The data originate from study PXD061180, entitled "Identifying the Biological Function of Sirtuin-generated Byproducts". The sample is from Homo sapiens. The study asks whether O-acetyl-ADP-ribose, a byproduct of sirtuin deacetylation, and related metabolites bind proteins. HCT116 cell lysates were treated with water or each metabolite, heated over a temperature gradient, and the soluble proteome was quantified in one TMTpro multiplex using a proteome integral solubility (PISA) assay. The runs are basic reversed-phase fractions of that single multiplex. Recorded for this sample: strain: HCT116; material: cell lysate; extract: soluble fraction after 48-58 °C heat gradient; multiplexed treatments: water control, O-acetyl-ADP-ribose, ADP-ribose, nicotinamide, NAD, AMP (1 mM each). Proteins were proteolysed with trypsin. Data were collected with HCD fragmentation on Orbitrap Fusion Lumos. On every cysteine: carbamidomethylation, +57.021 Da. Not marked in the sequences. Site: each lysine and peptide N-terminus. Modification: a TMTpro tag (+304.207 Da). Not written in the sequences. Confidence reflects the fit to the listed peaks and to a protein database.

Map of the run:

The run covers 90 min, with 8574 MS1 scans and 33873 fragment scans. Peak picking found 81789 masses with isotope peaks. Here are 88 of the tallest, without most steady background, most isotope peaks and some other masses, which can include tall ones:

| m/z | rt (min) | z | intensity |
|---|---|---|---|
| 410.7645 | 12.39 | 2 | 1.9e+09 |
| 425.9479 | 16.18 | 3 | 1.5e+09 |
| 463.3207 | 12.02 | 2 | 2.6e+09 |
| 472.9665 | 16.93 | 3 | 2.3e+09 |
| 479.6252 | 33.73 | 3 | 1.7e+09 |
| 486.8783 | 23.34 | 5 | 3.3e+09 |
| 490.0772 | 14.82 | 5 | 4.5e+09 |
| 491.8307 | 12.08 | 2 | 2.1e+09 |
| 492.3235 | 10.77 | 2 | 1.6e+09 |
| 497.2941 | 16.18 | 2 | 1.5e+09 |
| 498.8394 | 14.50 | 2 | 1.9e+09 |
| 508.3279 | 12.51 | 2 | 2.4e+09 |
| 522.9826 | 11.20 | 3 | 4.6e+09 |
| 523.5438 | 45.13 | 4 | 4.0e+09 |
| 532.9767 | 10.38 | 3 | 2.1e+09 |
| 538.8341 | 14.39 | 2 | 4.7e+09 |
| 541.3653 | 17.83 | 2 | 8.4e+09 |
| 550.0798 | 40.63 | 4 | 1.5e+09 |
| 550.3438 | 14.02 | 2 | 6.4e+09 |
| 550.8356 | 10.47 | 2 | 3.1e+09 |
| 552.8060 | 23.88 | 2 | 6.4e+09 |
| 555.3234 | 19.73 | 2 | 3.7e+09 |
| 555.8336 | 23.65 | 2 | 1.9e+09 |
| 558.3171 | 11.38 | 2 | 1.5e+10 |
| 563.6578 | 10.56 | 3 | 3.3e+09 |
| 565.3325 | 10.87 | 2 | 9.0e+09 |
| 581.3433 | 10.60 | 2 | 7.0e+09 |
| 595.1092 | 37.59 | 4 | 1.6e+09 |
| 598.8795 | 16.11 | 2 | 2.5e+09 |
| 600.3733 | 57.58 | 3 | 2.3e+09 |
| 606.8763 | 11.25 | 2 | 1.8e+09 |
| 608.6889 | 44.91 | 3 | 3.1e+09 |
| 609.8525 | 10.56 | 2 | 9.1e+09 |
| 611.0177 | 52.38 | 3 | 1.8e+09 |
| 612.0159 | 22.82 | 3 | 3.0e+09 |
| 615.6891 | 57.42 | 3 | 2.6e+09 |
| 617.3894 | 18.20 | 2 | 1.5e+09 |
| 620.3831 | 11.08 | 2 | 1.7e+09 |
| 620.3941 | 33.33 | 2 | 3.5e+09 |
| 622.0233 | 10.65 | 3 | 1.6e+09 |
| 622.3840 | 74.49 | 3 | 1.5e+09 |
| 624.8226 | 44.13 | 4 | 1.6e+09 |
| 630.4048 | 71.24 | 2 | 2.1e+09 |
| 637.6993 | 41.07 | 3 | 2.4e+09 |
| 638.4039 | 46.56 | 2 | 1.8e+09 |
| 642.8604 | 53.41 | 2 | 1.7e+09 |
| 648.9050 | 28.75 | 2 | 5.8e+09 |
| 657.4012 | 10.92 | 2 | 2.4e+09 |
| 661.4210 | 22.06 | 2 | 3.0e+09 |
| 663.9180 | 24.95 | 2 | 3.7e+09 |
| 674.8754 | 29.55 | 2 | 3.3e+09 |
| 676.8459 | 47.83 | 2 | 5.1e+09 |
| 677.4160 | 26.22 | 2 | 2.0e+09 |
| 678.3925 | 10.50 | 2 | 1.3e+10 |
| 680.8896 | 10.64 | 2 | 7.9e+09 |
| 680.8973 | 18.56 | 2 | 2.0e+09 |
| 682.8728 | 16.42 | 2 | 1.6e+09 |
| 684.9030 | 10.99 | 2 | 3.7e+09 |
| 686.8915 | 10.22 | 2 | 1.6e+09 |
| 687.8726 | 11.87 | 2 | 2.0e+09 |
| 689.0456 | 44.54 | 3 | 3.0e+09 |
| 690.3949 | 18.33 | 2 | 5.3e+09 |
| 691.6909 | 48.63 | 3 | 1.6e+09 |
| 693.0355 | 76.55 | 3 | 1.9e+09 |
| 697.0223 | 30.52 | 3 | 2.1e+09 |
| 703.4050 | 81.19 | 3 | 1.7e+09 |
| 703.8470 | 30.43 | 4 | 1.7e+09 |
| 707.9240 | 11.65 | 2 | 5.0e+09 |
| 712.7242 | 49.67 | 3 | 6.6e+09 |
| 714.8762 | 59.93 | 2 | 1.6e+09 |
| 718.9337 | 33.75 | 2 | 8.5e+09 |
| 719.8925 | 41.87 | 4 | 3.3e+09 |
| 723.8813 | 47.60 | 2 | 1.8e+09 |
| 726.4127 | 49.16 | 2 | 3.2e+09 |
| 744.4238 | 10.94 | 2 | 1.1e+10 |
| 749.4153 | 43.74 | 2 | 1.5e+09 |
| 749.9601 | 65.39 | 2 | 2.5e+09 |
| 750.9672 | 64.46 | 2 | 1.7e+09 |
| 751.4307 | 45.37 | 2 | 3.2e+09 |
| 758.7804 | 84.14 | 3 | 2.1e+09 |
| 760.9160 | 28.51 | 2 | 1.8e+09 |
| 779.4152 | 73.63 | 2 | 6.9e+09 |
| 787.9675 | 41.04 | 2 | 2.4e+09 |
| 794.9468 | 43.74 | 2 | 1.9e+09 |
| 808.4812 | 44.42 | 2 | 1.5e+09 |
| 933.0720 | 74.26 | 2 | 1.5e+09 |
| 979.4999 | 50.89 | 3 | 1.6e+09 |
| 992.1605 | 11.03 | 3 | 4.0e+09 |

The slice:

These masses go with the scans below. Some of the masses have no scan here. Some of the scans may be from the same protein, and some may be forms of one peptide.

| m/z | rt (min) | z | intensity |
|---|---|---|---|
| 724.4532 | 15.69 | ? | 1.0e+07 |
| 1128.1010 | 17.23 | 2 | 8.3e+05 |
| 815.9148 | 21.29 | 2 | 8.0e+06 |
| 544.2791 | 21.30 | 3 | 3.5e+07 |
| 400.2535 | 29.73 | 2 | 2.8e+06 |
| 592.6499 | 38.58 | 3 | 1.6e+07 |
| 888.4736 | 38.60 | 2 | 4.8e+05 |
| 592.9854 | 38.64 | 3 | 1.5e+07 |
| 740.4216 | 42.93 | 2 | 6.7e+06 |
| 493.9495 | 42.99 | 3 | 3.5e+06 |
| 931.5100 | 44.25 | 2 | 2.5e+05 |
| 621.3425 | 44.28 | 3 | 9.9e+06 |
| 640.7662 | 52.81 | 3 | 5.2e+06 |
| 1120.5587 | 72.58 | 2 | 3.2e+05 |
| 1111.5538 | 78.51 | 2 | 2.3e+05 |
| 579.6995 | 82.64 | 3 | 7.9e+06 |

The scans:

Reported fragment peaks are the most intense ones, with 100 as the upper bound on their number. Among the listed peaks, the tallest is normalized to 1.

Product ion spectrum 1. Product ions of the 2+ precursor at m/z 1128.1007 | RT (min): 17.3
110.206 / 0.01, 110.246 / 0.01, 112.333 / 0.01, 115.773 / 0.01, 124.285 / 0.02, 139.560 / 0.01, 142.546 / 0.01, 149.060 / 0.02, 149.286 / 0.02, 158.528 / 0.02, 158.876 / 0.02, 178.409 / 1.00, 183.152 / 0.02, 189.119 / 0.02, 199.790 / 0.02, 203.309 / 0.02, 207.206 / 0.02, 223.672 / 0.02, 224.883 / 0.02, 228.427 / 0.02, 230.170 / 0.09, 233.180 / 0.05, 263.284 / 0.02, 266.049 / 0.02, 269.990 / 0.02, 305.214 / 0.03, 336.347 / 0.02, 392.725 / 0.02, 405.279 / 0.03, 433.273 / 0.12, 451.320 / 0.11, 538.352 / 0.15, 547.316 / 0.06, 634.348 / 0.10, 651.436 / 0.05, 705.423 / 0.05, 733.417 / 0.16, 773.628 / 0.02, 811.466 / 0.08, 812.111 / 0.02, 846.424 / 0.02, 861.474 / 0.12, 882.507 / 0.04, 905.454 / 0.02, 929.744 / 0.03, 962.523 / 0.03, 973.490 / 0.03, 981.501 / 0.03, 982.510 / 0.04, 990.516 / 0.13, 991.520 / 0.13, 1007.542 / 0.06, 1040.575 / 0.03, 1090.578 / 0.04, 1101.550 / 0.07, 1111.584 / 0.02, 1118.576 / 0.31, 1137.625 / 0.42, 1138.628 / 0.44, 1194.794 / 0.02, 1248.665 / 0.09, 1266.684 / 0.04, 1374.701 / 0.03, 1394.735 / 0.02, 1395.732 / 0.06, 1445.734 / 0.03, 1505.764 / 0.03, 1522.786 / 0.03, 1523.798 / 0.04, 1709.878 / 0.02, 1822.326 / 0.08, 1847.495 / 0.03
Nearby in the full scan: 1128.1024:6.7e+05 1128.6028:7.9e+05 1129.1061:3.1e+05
Top hit: QNSVQEQPGTACLSK, almost certain
Assignments: 1138.628 is y8 iso1 | 1137.625 is y8 | 1118.576 is b7 | 733.417 is b4 | 538.352 is y2 | 991.520 is b6 iso1 | 990.516 is b6 | 861.474 is b5 | 433.273 is b1 | 451.320 is y1 | 634.348 is b3 | 1248.665 is y9-NH3 | 811.466 is y4 | 1101.550 is b7-NH3 | 547.316 is b2 | 651.436 is y3 | 705.423 is a4 | 1090.578 is a7 | 882.507 is y5 | 1523.798 is y11 iso1 | 1505.764 is y11-NH3 | 305.214 is whole tag | 962.523 is a6 | 1040.575 is y7 | 1522.786 is y11 | 405.279 is a1 | 973.490 is b6-NH3 | 1394.735 is y10

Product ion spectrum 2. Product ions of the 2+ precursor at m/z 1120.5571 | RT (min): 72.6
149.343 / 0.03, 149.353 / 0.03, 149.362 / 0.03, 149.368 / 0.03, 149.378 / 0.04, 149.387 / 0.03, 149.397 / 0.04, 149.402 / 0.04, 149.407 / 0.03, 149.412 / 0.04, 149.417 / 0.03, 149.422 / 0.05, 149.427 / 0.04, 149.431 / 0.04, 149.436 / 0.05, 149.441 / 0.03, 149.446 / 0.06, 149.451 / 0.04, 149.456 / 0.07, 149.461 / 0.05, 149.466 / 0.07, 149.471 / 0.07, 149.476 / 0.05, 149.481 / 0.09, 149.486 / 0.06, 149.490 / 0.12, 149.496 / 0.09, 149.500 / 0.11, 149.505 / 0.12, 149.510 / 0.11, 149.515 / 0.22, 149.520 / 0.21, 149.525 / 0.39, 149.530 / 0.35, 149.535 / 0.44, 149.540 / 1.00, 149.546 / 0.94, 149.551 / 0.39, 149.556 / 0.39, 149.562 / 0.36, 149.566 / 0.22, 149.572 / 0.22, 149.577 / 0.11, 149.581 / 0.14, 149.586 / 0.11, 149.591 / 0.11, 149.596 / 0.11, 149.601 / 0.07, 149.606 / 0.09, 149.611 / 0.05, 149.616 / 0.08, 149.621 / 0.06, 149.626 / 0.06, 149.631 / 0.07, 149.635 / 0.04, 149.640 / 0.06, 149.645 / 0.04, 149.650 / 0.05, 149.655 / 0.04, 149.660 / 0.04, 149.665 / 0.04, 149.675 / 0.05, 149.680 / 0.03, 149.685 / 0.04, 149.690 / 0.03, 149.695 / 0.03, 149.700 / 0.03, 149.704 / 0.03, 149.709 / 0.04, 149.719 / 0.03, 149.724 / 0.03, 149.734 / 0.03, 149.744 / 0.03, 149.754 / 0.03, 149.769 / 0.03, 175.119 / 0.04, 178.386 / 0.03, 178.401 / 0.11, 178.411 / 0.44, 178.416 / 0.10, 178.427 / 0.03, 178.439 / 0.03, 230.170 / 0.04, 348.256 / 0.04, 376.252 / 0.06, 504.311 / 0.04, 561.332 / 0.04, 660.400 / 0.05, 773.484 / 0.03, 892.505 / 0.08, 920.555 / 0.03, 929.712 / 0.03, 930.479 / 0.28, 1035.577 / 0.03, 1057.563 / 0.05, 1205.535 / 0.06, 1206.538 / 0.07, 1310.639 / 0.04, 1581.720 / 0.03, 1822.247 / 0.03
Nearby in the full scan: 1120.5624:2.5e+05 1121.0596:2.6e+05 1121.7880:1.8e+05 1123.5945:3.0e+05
Top hit: AQGVLFDCDGVLWNGER, highly likely
Assignments: 930.479 is y8 | 1206.538 is y10 iso1 | 376.252 is b1 | 1205.535 is y10 | 660.400 is b4 | 561.332 is b3 | 504.311 is b2 | 348.256 is a1 | 1310.639 is b9 | 175.119 is y1 | 773.484 is b5 | 1035.577 is b7 | 920.555 is b6

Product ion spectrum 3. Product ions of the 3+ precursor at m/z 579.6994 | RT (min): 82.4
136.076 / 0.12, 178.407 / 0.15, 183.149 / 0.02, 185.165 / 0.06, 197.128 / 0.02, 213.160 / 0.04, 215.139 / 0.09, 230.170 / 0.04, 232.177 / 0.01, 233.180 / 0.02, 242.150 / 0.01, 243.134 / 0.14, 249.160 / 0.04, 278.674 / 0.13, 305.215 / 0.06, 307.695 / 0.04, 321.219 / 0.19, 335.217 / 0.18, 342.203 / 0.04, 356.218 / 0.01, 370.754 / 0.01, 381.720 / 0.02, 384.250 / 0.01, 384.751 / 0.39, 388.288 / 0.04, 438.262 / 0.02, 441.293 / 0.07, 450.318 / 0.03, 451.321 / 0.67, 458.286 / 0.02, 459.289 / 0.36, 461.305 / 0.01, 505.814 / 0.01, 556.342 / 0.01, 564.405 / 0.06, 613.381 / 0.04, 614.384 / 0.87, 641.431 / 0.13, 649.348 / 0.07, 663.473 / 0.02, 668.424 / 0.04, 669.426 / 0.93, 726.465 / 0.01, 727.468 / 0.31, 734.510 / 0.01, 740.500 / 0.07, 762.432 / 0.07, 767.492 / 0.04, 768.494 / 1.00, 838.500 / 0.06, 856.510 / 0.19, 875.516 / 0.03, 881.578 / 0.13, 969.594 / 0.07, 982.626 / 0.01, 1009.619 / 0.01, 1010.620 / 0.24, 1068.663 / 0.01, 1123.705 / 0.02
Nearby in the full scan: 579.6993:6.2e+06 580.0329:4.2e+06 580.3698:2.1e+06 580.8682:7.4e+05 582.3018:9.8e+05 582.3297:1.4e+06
Top hit: PGPIVIELYK, highly likely
Assignments: 768.494 is b5 | 669.426 is b4 | 614.384 is y2 | 451.321 is y1 | 459.289 is b2 | 727.468 is y3 | 1010.620 is b7 | 856.510 is y4 | 243.134 is internal IE | 881.578 is b6 | 641.431 is a4 | 136.076 is Imm-Y | 215.139 is internal IE-CO | 740.500 is a5 | 969.594 is y5 | 185.165 is internal IV-CO | 305.215 is whole tag | 838.500 is y4-H2O | 213.160 is internal IV | 307.695 is y2^2 | 342.203 is internal VIE | 1123.705 is b8 | 982.626 is a7 | 356.218 is internal IEL | 556.342 is b3 | 1068.663 is y6

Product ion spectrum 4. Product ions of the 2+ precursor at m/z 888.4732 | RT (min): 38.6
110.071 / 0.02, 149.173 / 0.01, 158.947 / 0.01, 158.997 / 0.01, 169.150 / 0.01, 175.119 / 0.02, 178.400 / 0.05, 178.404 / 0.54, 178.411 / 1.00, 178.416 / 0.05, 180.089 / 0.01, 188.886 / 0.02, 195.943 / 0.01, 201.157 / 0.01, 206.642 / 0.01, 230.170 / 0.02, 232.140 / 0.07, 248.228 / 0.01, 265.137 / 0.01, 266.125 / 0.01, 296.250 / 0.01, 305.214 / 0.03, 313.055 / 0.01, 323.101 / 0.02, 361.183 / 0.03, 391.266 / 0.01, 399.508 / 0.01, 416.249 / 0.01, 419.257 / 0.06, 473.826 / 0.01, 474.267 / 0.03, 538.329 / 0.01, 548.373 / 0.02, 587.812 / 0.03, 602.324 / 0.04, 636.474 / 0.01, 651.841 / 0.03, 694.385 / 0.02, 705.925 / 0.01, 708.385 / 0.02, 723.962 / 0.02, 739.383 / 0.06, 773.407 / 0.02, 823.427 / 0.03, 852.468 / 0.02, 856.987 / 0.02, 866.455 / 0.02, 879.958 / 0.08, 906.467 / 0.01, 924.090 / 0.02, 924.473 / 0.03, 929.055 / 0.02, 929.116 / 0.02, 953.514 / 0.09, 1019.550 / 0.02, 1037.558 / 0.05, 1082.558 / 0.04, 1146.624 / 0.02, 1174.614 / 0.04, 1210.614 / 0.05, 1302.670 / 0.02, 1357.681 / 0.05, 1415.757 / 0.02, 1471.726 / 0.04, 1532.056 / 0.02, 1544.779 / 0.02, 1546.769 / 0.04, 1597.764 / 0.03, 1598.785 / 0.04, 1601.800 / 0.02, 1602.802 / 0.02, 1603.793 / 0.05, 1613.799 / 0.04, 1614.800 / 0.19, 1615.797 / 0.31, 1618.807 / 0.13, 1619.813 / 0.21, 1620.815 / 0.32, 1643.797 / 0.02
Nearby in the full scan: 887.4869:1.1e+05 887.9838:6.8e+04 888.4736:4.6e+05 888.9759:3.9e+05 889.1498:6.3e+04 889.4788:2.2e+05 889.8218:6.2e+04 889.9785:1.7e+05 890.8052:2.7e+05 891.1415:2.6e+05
Top hit: NFQETIHQLEGR, almost certain
Assignments: 953.514 is y8 | 879.958 is parent-NH3^2 | 232.140 is y2 | 419.257 is b1 | 739.383 is y6 | 1210.614 is y10 | 1037.558 is b6 | 1357.681 is y11 | 1082.558 is y9 | 1174.614 is b7 | 602.324 is y5 | 924.473 is b5 | 474.267 is y4 | 823.427 is b4 | 305.214 is whole tag | 361.183 is y3 | 651.841 is b8^2 | 587.812 is b7^2 | 175.119 is y1 | 694.385 is b3 | 1019.550 is b6-H2O | 708.385 is b9^2 | 1415.757 is b9 | 110.071 is Imm-H | 1302.670 is b8 | 1146.624 is a7 | 852.468 is y7 | 906.467 is b5-H2O | 538.329 is a2 | 391.266 is a1

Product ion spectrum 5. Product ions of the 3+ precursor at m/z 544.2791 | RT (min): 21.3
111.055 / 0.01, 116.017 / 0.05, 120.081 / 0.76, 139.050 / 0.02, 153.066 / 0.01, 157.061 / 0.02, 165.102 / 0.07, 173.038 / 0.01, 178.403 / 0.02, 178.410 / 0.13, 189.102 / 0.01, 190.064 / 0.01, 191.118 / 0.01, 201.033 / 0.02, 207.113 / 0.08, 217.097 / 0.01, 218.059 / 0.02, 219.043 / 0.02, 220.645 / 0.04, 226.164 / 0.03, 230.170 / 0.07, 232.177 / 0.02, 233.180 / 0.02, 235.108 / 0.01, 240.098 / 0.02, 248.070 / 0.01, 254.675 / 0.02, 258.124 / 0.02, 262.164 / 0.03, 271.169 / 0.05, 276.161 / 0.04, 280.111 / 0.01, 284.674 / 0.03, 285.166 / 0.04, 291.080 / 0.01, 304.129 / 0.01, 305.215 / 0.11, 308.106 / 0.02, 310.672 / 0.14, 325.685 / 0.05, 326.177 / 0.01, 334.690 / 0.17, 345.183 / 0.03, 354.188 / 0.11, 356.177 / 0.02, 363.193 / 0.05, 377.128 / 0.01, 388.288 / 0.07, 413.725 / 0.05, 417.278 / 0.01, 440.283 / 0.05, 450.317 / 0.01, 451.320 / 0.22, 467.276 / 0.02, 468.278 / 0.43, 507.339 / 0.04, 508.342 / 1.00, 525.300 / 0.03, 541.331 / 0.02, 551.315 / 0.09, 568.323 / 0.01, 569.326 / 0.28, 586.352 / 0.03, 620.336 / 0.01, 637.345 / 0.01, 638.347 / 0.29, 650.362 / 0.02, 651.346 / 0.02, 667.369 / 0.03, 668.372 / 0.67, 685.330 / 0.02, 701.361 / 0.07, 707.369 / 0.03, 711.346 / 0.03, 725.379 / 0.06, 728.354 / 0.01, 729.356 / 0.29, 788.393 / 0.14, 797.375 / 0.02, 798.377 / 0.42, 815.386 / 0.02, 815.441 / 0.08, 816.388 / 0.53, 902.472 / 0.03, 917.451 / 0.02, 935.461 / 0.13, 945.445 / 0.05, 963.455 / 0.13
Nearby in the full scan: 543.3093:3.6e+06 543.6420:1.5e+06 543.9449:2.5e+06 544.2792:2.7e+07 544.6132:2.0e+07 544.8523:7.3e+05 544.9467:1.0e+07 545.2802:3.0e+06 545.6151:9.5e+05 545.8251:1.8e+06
Top hit: YTCSFCGK, almost certain
Assignments: 508.342 is y2 | 120.081 is Imm-F | 668.372 is y3 | 816.388 is b4 | 468.278 is b1 | 798.377 is b4-H2O | 729.356 is b3 | 569.326 is b2 | 451.320 is y1 | 334.690 is y3^2 | 788.393 is a4 | 963.455 is b5 | 935.461 is a5 | 305.215 is whole tag | 551.315 is b2-H2O | 815.441 is y4 | 207.113 is internal SF-CO | 701.361 is a3 | 945.445 is b5-H2O | 440.283 is a1 | 711.346 is b3-H2O | 902.472 is y5 | 226.164 is y1^2 | 218.059 is internal CG | 541.331 is a2 | 308.106 is internal FC | 254.675 is y2^2 | 651.346 is y3-NH3 | 650.362 is y3-H2O | 190.064 is internal CG-CO | 280.111 is internal FC-CO | 235.108 is internal SF | 217.097 is internal SF-H2O | 326.177 is y3-NH3^2 | 248.070 is internal CS

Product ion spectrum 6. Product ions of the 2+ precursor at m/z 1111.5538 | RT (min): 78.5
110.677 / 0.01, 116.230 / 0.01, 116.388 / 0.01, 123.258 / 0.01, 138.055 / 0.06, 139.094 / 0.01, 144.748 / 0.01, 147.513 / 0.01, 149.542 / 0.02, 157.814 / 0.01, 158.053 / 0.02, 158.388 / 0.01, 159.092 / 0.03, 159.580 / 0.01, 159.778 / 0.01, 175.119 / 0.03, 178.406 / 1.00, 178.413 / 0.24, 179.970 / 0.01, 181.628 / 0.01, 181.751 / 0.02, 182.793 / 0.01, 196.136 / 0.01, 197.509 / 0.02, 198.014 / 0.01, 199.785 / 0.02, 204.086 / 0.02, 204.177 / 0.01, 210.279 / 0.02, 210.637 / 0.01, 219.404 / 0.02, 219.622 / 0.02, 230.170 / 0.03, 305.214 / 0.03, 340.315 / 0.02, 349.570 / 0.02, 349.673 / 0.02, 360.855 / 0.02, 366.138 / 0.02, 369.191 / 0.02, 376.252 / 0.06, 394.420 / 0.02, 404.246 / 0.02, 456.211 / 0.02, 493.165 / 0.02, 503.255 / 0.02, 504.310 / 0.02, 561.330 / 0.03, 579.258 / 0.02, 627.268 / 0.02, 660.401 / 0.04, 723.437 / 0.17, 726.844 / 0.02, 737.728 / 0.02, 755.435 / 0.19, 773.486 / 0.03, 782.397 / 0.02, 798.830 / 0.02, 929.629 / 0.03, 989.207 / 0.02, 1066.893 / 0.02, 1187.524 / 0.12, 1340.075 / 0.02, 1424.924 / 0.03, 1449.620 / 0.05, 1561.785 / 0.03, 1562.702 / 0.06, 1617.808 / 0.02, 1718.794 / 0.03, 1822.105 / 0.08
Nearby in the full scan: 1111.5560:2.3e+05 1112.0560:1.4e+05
Relative to scan 2, the neutral mass is about 18.01 Da lighter. The peaks in common include scan 2's b1, b2, b3, b4, b5 and y1. Moved by the same mass: scan 2's y10 to 1187.524.
Top hit: AQGVLFDCD[-18.0106]GVLWNGER, more likely than not; AQGVLFDCDGVLWNGE[-18.0106]R, less likely
The fragments leave the site open.
Assignments, assuming the first: 1187.524 is y10 | 1562.702 is y13 | 376.252 is b1 | 1449.620 is y12 | 660.401 is b4 | 175.119 is y1 | 561.330 is b3 | 773.486 is b5 | 305.214 is whole tag | 159.092 is Imm-W | 1718.794 is y15 | 504.310 is b2

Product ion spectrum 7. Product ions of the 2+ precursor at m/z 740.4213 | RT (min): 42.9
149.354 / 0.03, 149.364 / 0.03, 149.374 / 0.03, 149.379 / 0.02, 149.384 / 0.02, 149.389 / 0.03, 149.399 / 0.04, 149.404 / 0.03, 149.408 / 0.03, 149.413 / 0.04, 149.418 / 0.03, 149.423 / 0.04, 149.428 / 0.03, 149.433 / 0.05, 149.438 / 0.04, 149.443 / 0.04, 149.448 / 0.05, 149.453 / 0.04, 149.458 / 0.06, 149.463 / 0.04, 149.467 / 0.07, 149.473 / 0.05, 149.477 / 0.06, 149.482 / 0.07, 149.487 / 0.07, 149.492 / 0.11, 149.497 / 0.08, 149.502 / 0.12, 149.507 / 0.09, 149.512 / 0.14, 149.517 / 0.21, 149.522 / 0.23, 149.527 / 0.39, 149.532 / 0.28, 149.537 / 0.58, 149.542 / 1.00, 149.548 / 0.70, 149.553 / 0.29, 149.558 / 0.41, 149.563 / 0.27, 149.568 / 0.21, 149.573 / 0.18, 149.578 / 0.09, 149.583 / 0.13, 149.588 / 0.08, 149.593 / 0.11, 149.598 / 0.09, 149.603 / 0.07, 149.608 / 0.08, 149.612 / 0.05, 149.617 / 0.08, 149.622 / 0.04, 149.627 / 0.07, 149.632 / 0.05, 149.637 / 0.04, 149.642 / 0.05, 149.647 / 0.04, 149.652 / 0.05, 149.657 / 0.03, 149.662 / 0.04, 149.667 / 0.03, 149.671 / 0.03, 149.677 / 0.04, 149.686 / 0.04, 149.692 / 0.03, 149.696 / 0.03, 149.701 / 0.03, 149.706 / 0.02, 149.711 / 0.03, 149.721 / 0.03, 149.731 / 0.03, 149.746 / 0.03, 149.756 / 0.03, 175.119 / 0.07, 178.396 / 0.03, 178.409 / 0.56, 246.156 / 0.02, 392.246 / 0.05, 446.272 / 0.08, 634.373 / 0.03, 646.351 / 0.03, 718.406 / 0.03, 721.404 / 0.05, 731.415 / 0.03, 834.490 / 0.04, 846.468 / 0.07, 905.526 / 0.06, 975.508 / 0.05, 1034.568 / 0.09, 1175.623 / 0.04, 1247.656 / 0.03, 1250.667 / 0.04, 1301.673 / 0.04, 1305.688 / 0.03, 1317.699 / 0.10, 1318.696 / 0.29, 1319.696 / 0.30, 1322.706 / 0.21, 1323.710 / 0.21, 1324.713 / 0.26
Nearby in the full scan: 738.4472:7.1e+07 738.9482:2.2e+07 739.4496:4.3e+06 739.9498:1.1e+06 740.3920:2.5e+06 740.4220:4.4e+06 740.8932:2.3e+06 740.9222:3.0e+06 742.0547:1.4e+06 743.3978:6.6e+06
Top hit: SIESLAEVTAR, highly likely
Assignments: 1034.568 is b7 | 446.272 is y4 | 175.119 is y1 | 846.468 is y8 | 905.526 is b6 | 975.508 is y9 | 392.246 is b1 | 721.404 is b4 | 834.490 is b5 | 634.373 is b3 | 731.415 is parent-H2O^2 | 646.351 is y6 | 246.156 is y2

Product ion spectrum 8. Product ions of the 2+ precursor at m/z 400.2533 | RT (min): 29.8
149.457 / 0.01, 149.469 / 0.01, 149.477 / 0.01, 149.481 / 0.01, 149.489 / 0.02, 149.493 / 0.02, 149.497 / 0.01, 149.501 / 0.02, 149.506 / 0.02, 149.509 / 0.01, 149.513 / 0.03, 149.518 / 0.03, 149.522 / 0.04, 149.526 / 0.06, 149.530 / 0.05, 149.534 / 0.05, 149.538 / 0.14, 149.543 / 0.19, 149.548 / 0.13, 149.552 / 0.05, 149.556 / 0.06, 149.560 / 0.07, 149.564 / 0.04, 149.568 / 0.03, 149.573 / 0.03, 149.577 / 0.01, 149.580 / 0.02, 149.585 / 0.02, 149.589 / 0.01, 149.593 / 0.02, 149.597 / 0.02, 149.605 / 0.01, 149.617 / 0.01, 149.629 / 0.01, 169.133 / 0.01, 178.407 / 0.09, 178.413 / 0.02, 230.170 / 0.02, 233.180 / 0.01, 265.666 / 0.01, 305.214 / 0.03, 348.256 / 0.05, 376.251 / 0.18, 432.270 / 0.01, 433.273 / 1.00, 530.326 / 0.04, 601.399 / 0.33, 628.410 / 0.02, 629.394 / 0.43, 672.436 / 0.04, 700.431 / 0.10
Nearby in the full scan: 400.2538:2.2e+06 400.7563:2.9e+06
Top hit: no peptide assigned

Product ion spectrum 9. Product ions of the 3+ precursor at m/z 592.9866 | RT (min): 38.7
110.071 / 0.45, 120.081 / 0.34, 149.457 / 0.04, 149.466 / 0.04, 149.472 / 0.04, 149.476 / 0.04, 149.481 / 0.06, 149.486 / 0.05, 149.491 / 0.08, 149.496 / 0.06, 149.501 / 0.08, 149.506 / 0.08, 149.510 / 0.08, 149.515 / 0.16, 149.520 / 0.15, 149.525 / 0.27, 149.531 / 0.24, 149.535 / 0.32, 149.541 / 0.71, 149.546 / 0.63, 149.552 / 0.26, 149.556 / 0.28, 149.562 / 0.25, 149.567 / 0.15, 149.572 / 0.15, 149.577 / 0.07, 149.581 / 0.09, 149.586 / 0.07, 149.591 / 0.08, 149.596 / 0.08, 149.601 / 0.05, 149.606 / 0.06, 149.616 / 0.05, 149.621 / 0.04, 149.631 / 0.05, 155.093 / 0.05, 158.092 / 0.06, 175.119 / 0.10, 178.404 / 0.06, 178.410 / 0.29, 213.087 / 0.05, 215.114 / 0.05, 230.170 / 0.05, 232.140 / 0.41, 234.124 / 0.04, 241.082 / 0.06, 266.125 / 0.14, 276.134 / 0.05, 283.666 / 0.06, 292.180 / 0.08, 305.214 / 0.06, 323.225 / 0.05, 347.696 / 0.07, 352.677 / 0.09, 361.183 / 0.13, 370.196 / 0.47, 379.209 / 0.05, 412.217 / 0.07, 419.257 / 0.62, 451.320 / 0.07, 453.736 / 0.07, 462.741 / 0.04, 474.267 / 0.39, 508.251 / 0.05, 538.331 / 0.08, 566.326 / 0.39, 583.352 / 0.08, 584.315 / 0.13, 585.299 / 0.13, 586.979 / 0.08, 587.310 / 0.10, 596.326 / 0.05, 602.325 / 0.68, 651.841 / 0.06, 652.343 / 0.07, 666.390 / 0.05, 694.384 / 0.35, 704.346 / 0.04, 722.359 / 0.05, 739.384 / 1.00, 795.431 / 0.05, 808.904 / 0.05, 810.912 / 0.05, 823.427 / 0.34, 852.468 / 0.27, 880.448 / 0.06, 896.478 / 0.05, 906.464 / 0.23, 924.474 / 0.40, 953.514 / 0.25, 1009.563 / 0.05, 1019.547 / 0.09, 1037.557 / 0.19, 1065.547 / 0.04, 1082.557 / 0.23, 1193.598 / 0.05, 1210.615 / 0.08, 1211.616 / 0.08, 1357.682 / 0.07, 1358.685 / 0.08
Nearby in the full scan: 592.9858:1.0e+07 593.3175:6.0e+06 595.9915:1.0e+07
Top hit: NFQETIHQLEGR via the M+1 peak, almost certain
Assignments: 739.384 is y6 | 602.325 is y5 | 419.257 is b1 | 370.196 is y6^2 | 110.071 is Imm-H | 232.140 is y2 | 924.474 is b5 | 566.326 is b2 | 474.267 is y4 | 694.384 is b3 | 823.427 is b4 | 120.081 is Imm-F | 852.468 is y7 | 953.514 is y8 | 1082.557 is y9 | 906.464 is b5-H2O | 1037.557 is b6 | 266.125 is internal HQ | 361.183 is y3 | 584.315 is y5-H2O | 585.299 is y5-NH3 | 175.119 is y1 | 587.310 is parent-NH3^3 iso1 | 1019.547 is b6-H2O | 1358.685 is y11 iso1 | 1211.616 is y10 iso1 | 586.979 is parent-NH3^3 | 1210.615 is y10 | 538.331 is a2 | 1357.682 is y11 | 652.343 is b8^2 iso1 | 305.214 is whole tag | 158.092 is y1-NH3 | 651.841 is b8^2 | 276.134 is internal FQ | 795.431 is a4 | 215.114 is y2-NH3 | 1009.563 is a6 | 722.359 is y6-NH3 | 508.251 is internal HQLE | 1193.598 is y10-NH3 | 379.209 is internal IHQ | 666.390 is a3 | 896.478 is a5

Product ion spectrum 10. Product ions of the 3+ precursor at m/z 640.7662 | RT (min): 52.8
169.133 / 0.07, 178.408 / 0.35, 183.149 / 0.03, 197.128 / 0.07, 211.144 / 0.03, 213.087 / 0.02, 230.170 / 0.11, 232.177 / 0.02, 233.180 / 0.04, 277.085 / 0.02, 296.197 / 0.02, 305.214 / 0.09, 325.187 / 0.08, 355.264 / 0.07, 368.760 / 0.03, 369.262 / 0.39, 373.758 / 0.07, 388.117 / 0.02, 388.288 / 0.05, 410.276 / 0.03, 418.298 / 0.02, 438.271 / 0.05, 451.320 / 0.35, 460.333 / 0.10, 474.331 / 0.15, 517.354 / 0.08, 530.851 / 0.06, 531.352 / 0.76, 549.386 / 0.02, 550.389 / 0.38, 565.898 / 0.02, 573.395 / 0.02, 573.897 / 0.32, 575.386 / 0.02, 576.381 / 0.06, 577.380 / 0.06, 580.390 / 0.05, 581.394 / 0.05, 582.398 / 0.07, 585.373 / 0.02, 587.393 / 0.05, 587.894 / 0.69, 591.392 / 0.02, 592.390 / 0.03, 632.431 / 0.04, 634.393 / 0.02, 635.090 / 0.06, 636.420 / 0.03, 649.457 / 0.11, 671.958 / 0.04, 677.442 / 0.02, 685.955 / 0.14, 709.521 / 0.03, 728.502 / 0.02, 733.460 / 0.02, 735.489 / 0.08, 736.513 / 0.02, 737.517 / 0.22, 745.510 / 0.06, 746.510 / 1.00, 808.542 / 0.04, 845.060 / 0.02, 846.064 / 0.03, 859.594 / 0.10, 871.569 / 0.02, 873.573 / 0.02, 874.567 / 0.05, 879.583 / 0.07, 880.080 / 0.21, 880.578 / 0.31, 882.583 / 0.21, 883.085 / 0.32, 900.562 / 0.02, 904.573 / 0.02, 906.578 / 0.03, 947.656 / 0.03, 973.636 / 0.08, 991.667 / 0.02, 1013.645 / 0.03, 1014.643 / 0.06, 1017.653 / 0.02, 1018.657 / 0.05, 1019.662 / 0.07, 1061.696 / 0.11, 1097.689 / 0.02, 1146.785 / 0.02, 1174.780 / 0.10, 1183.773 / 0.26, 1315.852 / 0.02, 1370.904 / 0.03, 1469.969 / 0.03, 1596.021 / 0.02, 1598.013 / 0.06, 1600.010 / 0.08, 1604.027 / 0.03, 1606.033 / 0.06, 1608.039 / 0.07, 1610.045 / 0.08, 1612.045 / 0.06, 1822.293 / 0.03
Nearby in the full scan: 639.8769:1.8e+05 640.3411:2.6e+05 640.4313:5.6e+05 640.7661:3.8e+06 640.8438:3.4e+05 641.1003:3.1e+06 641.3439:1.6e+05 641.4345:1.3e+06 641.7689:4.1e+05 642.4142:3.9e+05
Top hit: KPINLPVVK, almost certain
Assignments: 746.510 is y4 | 531.352 is b4^2 | 587.894 is b5^2 | 369.262 is b1^2 | 550.389 is y2 | 451.320 is y1 | 1183.773 is y8 | 737.517 is b1 | 474.331 is b3^2 | 685.955 is b7^2 | 1061.696 is b4 | 649.457 is y3 | 1174.780 is b5 | 859.594 is y5 | 305.214 is whole tag | 973.636 is y6 | 735.489 is b8^2 | 325.187 is internal PIN | 373.758 is y4^2 | 197.128 is internal PV | 169.133 is internal PV-CO | 635.090 is parent-NH3^3 | 438.271 is internal PINL | 632.431 is y3-NH3 | 1370.904 is b7 | 709.521 is a1 | 183.149 is internal PI-CO | 636.420 is b6^2 | 1469.969 is b8 | 211.144 is internal PI | 947.656 is b3 | 592.390 is y8^2 | 728.502 is y4-H2O | 1146.785 is a5 | 677.442 is b7-NH3^2 | 296.197 is internal PVV | 634.393 is internal PINLPV

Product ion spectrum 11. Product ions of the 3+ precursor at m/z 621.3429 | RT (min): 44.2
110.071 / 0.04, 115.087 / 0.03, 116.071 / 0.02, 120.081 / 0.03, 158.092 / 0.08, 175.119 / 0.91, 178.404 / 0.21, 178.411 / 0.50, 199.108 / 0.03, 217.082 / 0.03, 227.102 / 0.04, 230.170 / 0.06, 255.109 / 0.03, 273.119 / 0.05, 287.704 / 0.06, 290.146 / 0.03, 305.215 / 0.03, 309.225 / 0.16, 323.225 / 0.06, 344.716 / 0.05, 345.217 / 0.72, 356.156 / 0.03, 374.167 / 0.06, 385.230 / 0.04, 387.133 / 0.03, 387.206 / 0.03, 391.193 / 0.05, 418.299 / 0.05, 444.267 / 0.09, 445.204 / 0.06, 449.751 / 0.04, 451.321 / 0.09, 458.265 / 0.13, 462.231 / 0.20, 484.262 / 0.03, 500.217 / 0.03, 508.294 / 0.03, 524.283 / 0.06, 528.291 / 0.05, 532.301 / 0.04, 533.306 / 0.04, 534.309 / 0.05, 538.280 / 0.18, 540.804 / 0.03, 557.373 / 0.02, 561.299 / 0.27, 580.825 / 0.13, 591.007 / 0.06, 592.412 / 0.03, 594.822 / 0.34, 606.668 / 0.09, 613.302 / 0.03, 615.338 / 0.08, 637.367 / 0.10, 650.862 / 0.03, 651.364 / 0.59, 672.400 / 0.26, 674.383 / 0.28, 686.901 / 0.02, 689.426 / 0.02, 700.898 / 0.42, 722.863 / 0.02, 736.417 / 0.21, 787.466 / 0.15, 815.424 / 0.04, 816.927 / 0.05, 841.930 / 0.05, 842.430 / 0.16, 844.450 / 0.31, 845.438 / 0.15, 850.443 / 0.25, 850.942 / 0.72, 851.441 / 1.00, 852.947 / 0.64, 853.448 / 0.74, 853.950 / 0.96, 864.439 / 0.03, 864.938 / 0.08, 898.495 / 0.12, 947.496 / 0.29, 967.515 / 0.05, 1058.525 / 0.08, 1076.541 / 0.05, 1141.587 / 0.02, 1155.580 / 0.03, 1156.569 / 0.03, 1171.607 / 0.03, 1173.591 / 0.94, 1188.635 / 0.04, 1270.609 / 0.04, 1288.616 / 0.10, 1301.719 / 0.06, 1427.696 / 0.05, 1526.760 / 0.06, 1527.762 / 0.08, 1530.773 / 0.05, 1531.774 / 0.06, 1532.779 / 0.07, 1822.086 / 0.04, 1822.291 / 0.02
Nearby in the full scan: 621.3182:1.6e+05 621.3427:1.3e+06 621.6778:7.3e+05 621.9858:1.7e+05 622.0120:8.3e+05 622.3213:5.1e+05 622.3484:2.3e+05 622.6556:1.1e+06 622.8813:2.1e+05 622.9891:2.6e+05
Top hit: LRDPECLLVATDR, almost certain
Assignments: 1173.591 is y10 | 175.119 is y1 | 345.217 is b3^2 | 651.364 is b8^2 | 700.898 is b9^2 | 594.822 is b7^2 | 844.450 is b12^2 | 947.496 is y8 | 674.383 is y6 | 561.299 is y5 | 672.400 is b3-NH3 | 736.417 is b10^2 | 462.231 is y4 | 538.280 is b6^2 | 787.466 is y7 | 458.265 is b5^2 | 898.495 is b5-NH3 | 1288.616 is y11 | 1058.525 is b6-NH3 | 158.092 is y1-NH3 | 615.338 is parent-H2O^3 | 445.204 is y4-NH3 | 287.704 is b2^2 | 1301.719 is b8 | 374.167 is y3-NH3 | 1076.541 is y9 | 391.193 is y3 | 418.299 is b1 | 273.119 is y2-NH3 | 1427.696 is y12-NH3 | 227.102 is internal PE | 1188.635 is b7 | 1270.609 is y11-H2O | 449.751 is b5-NH3^2 | 385.230 is b4-NH3^2 | 387.133 is internal PEC | 500.217 is internal PECL | 1171.607 is b7-NH3 | 1155.580 is y10-H2O | 305.215 is whole tag | 387.206 is internal CLL | 1156.569 is y10-NH3 | 290.146 is y2 | 217.082 is internal TD | 199.108 is internal PE-CO | 613.302 is internal PECLL | 689.426 is b3 | 557.373 is b2-NH3 | 722.863 is y12^2

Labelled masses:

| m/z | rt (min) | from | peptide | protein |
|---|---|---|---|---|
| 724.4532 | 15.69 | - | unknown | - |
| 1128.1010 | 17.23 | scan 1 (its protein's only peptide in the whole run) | QNSVQEQPGTACLSK | ANLN (rests on one peptide) |
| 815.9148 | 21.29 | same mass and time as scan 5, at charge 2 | YTCSFCGK | RPL37A (or a close relative) |
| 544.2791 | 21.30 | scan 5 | YTCSFCGK | RPL37A (or a close relative) |
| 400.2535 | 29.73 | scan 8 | unknown | - |
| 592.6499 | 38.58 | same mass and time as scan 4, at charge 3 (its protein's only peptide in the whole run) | NFQETIHQLEGR | TRAF6 (rests on one peptide) |
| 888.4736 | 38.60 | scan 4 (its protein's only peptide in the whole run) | NFQETIHQLEGR | TRAF6 (rests on one peptide) |
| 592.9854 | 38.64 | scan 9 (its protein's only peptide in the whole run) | NFQETIHQLEGR via the M+1 peak | TRAF6 (rests on one peptide) |
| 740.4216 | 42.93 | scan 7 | SIESLAEVTAR | FAM114A1 |
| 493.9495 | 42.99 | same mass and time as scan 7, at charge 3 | SIESLAEVTAR | FAM114A1 |
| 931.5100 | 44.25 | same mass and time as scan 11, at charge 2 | LRDPECLLVATDR | PDXP |
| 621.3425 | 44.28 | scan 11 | LRDPECLLVATDR | PDXP |
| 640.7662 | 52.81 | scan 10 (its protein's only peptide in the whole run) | KPINLPVVK | SNRNP35 (rests on one peptide) |
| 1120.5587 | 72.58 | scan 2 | AQGVLFDCDGVLWNGER | PDXP |
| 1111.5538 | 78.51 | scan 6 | AQGVLFDCD[-18.0106]GVLWNGER (uncertain) | PDXP, if the peptide is right |
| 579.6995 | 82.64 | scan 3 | PGPIVIELYK | - |

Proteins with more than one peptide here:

- Scans 2 and 11: 2 peptides of Chronophin (PDXP, Q96GD0). These scans cover residues 19-35 and 166-178 of its 296 residues. Scan 6 may belong here too.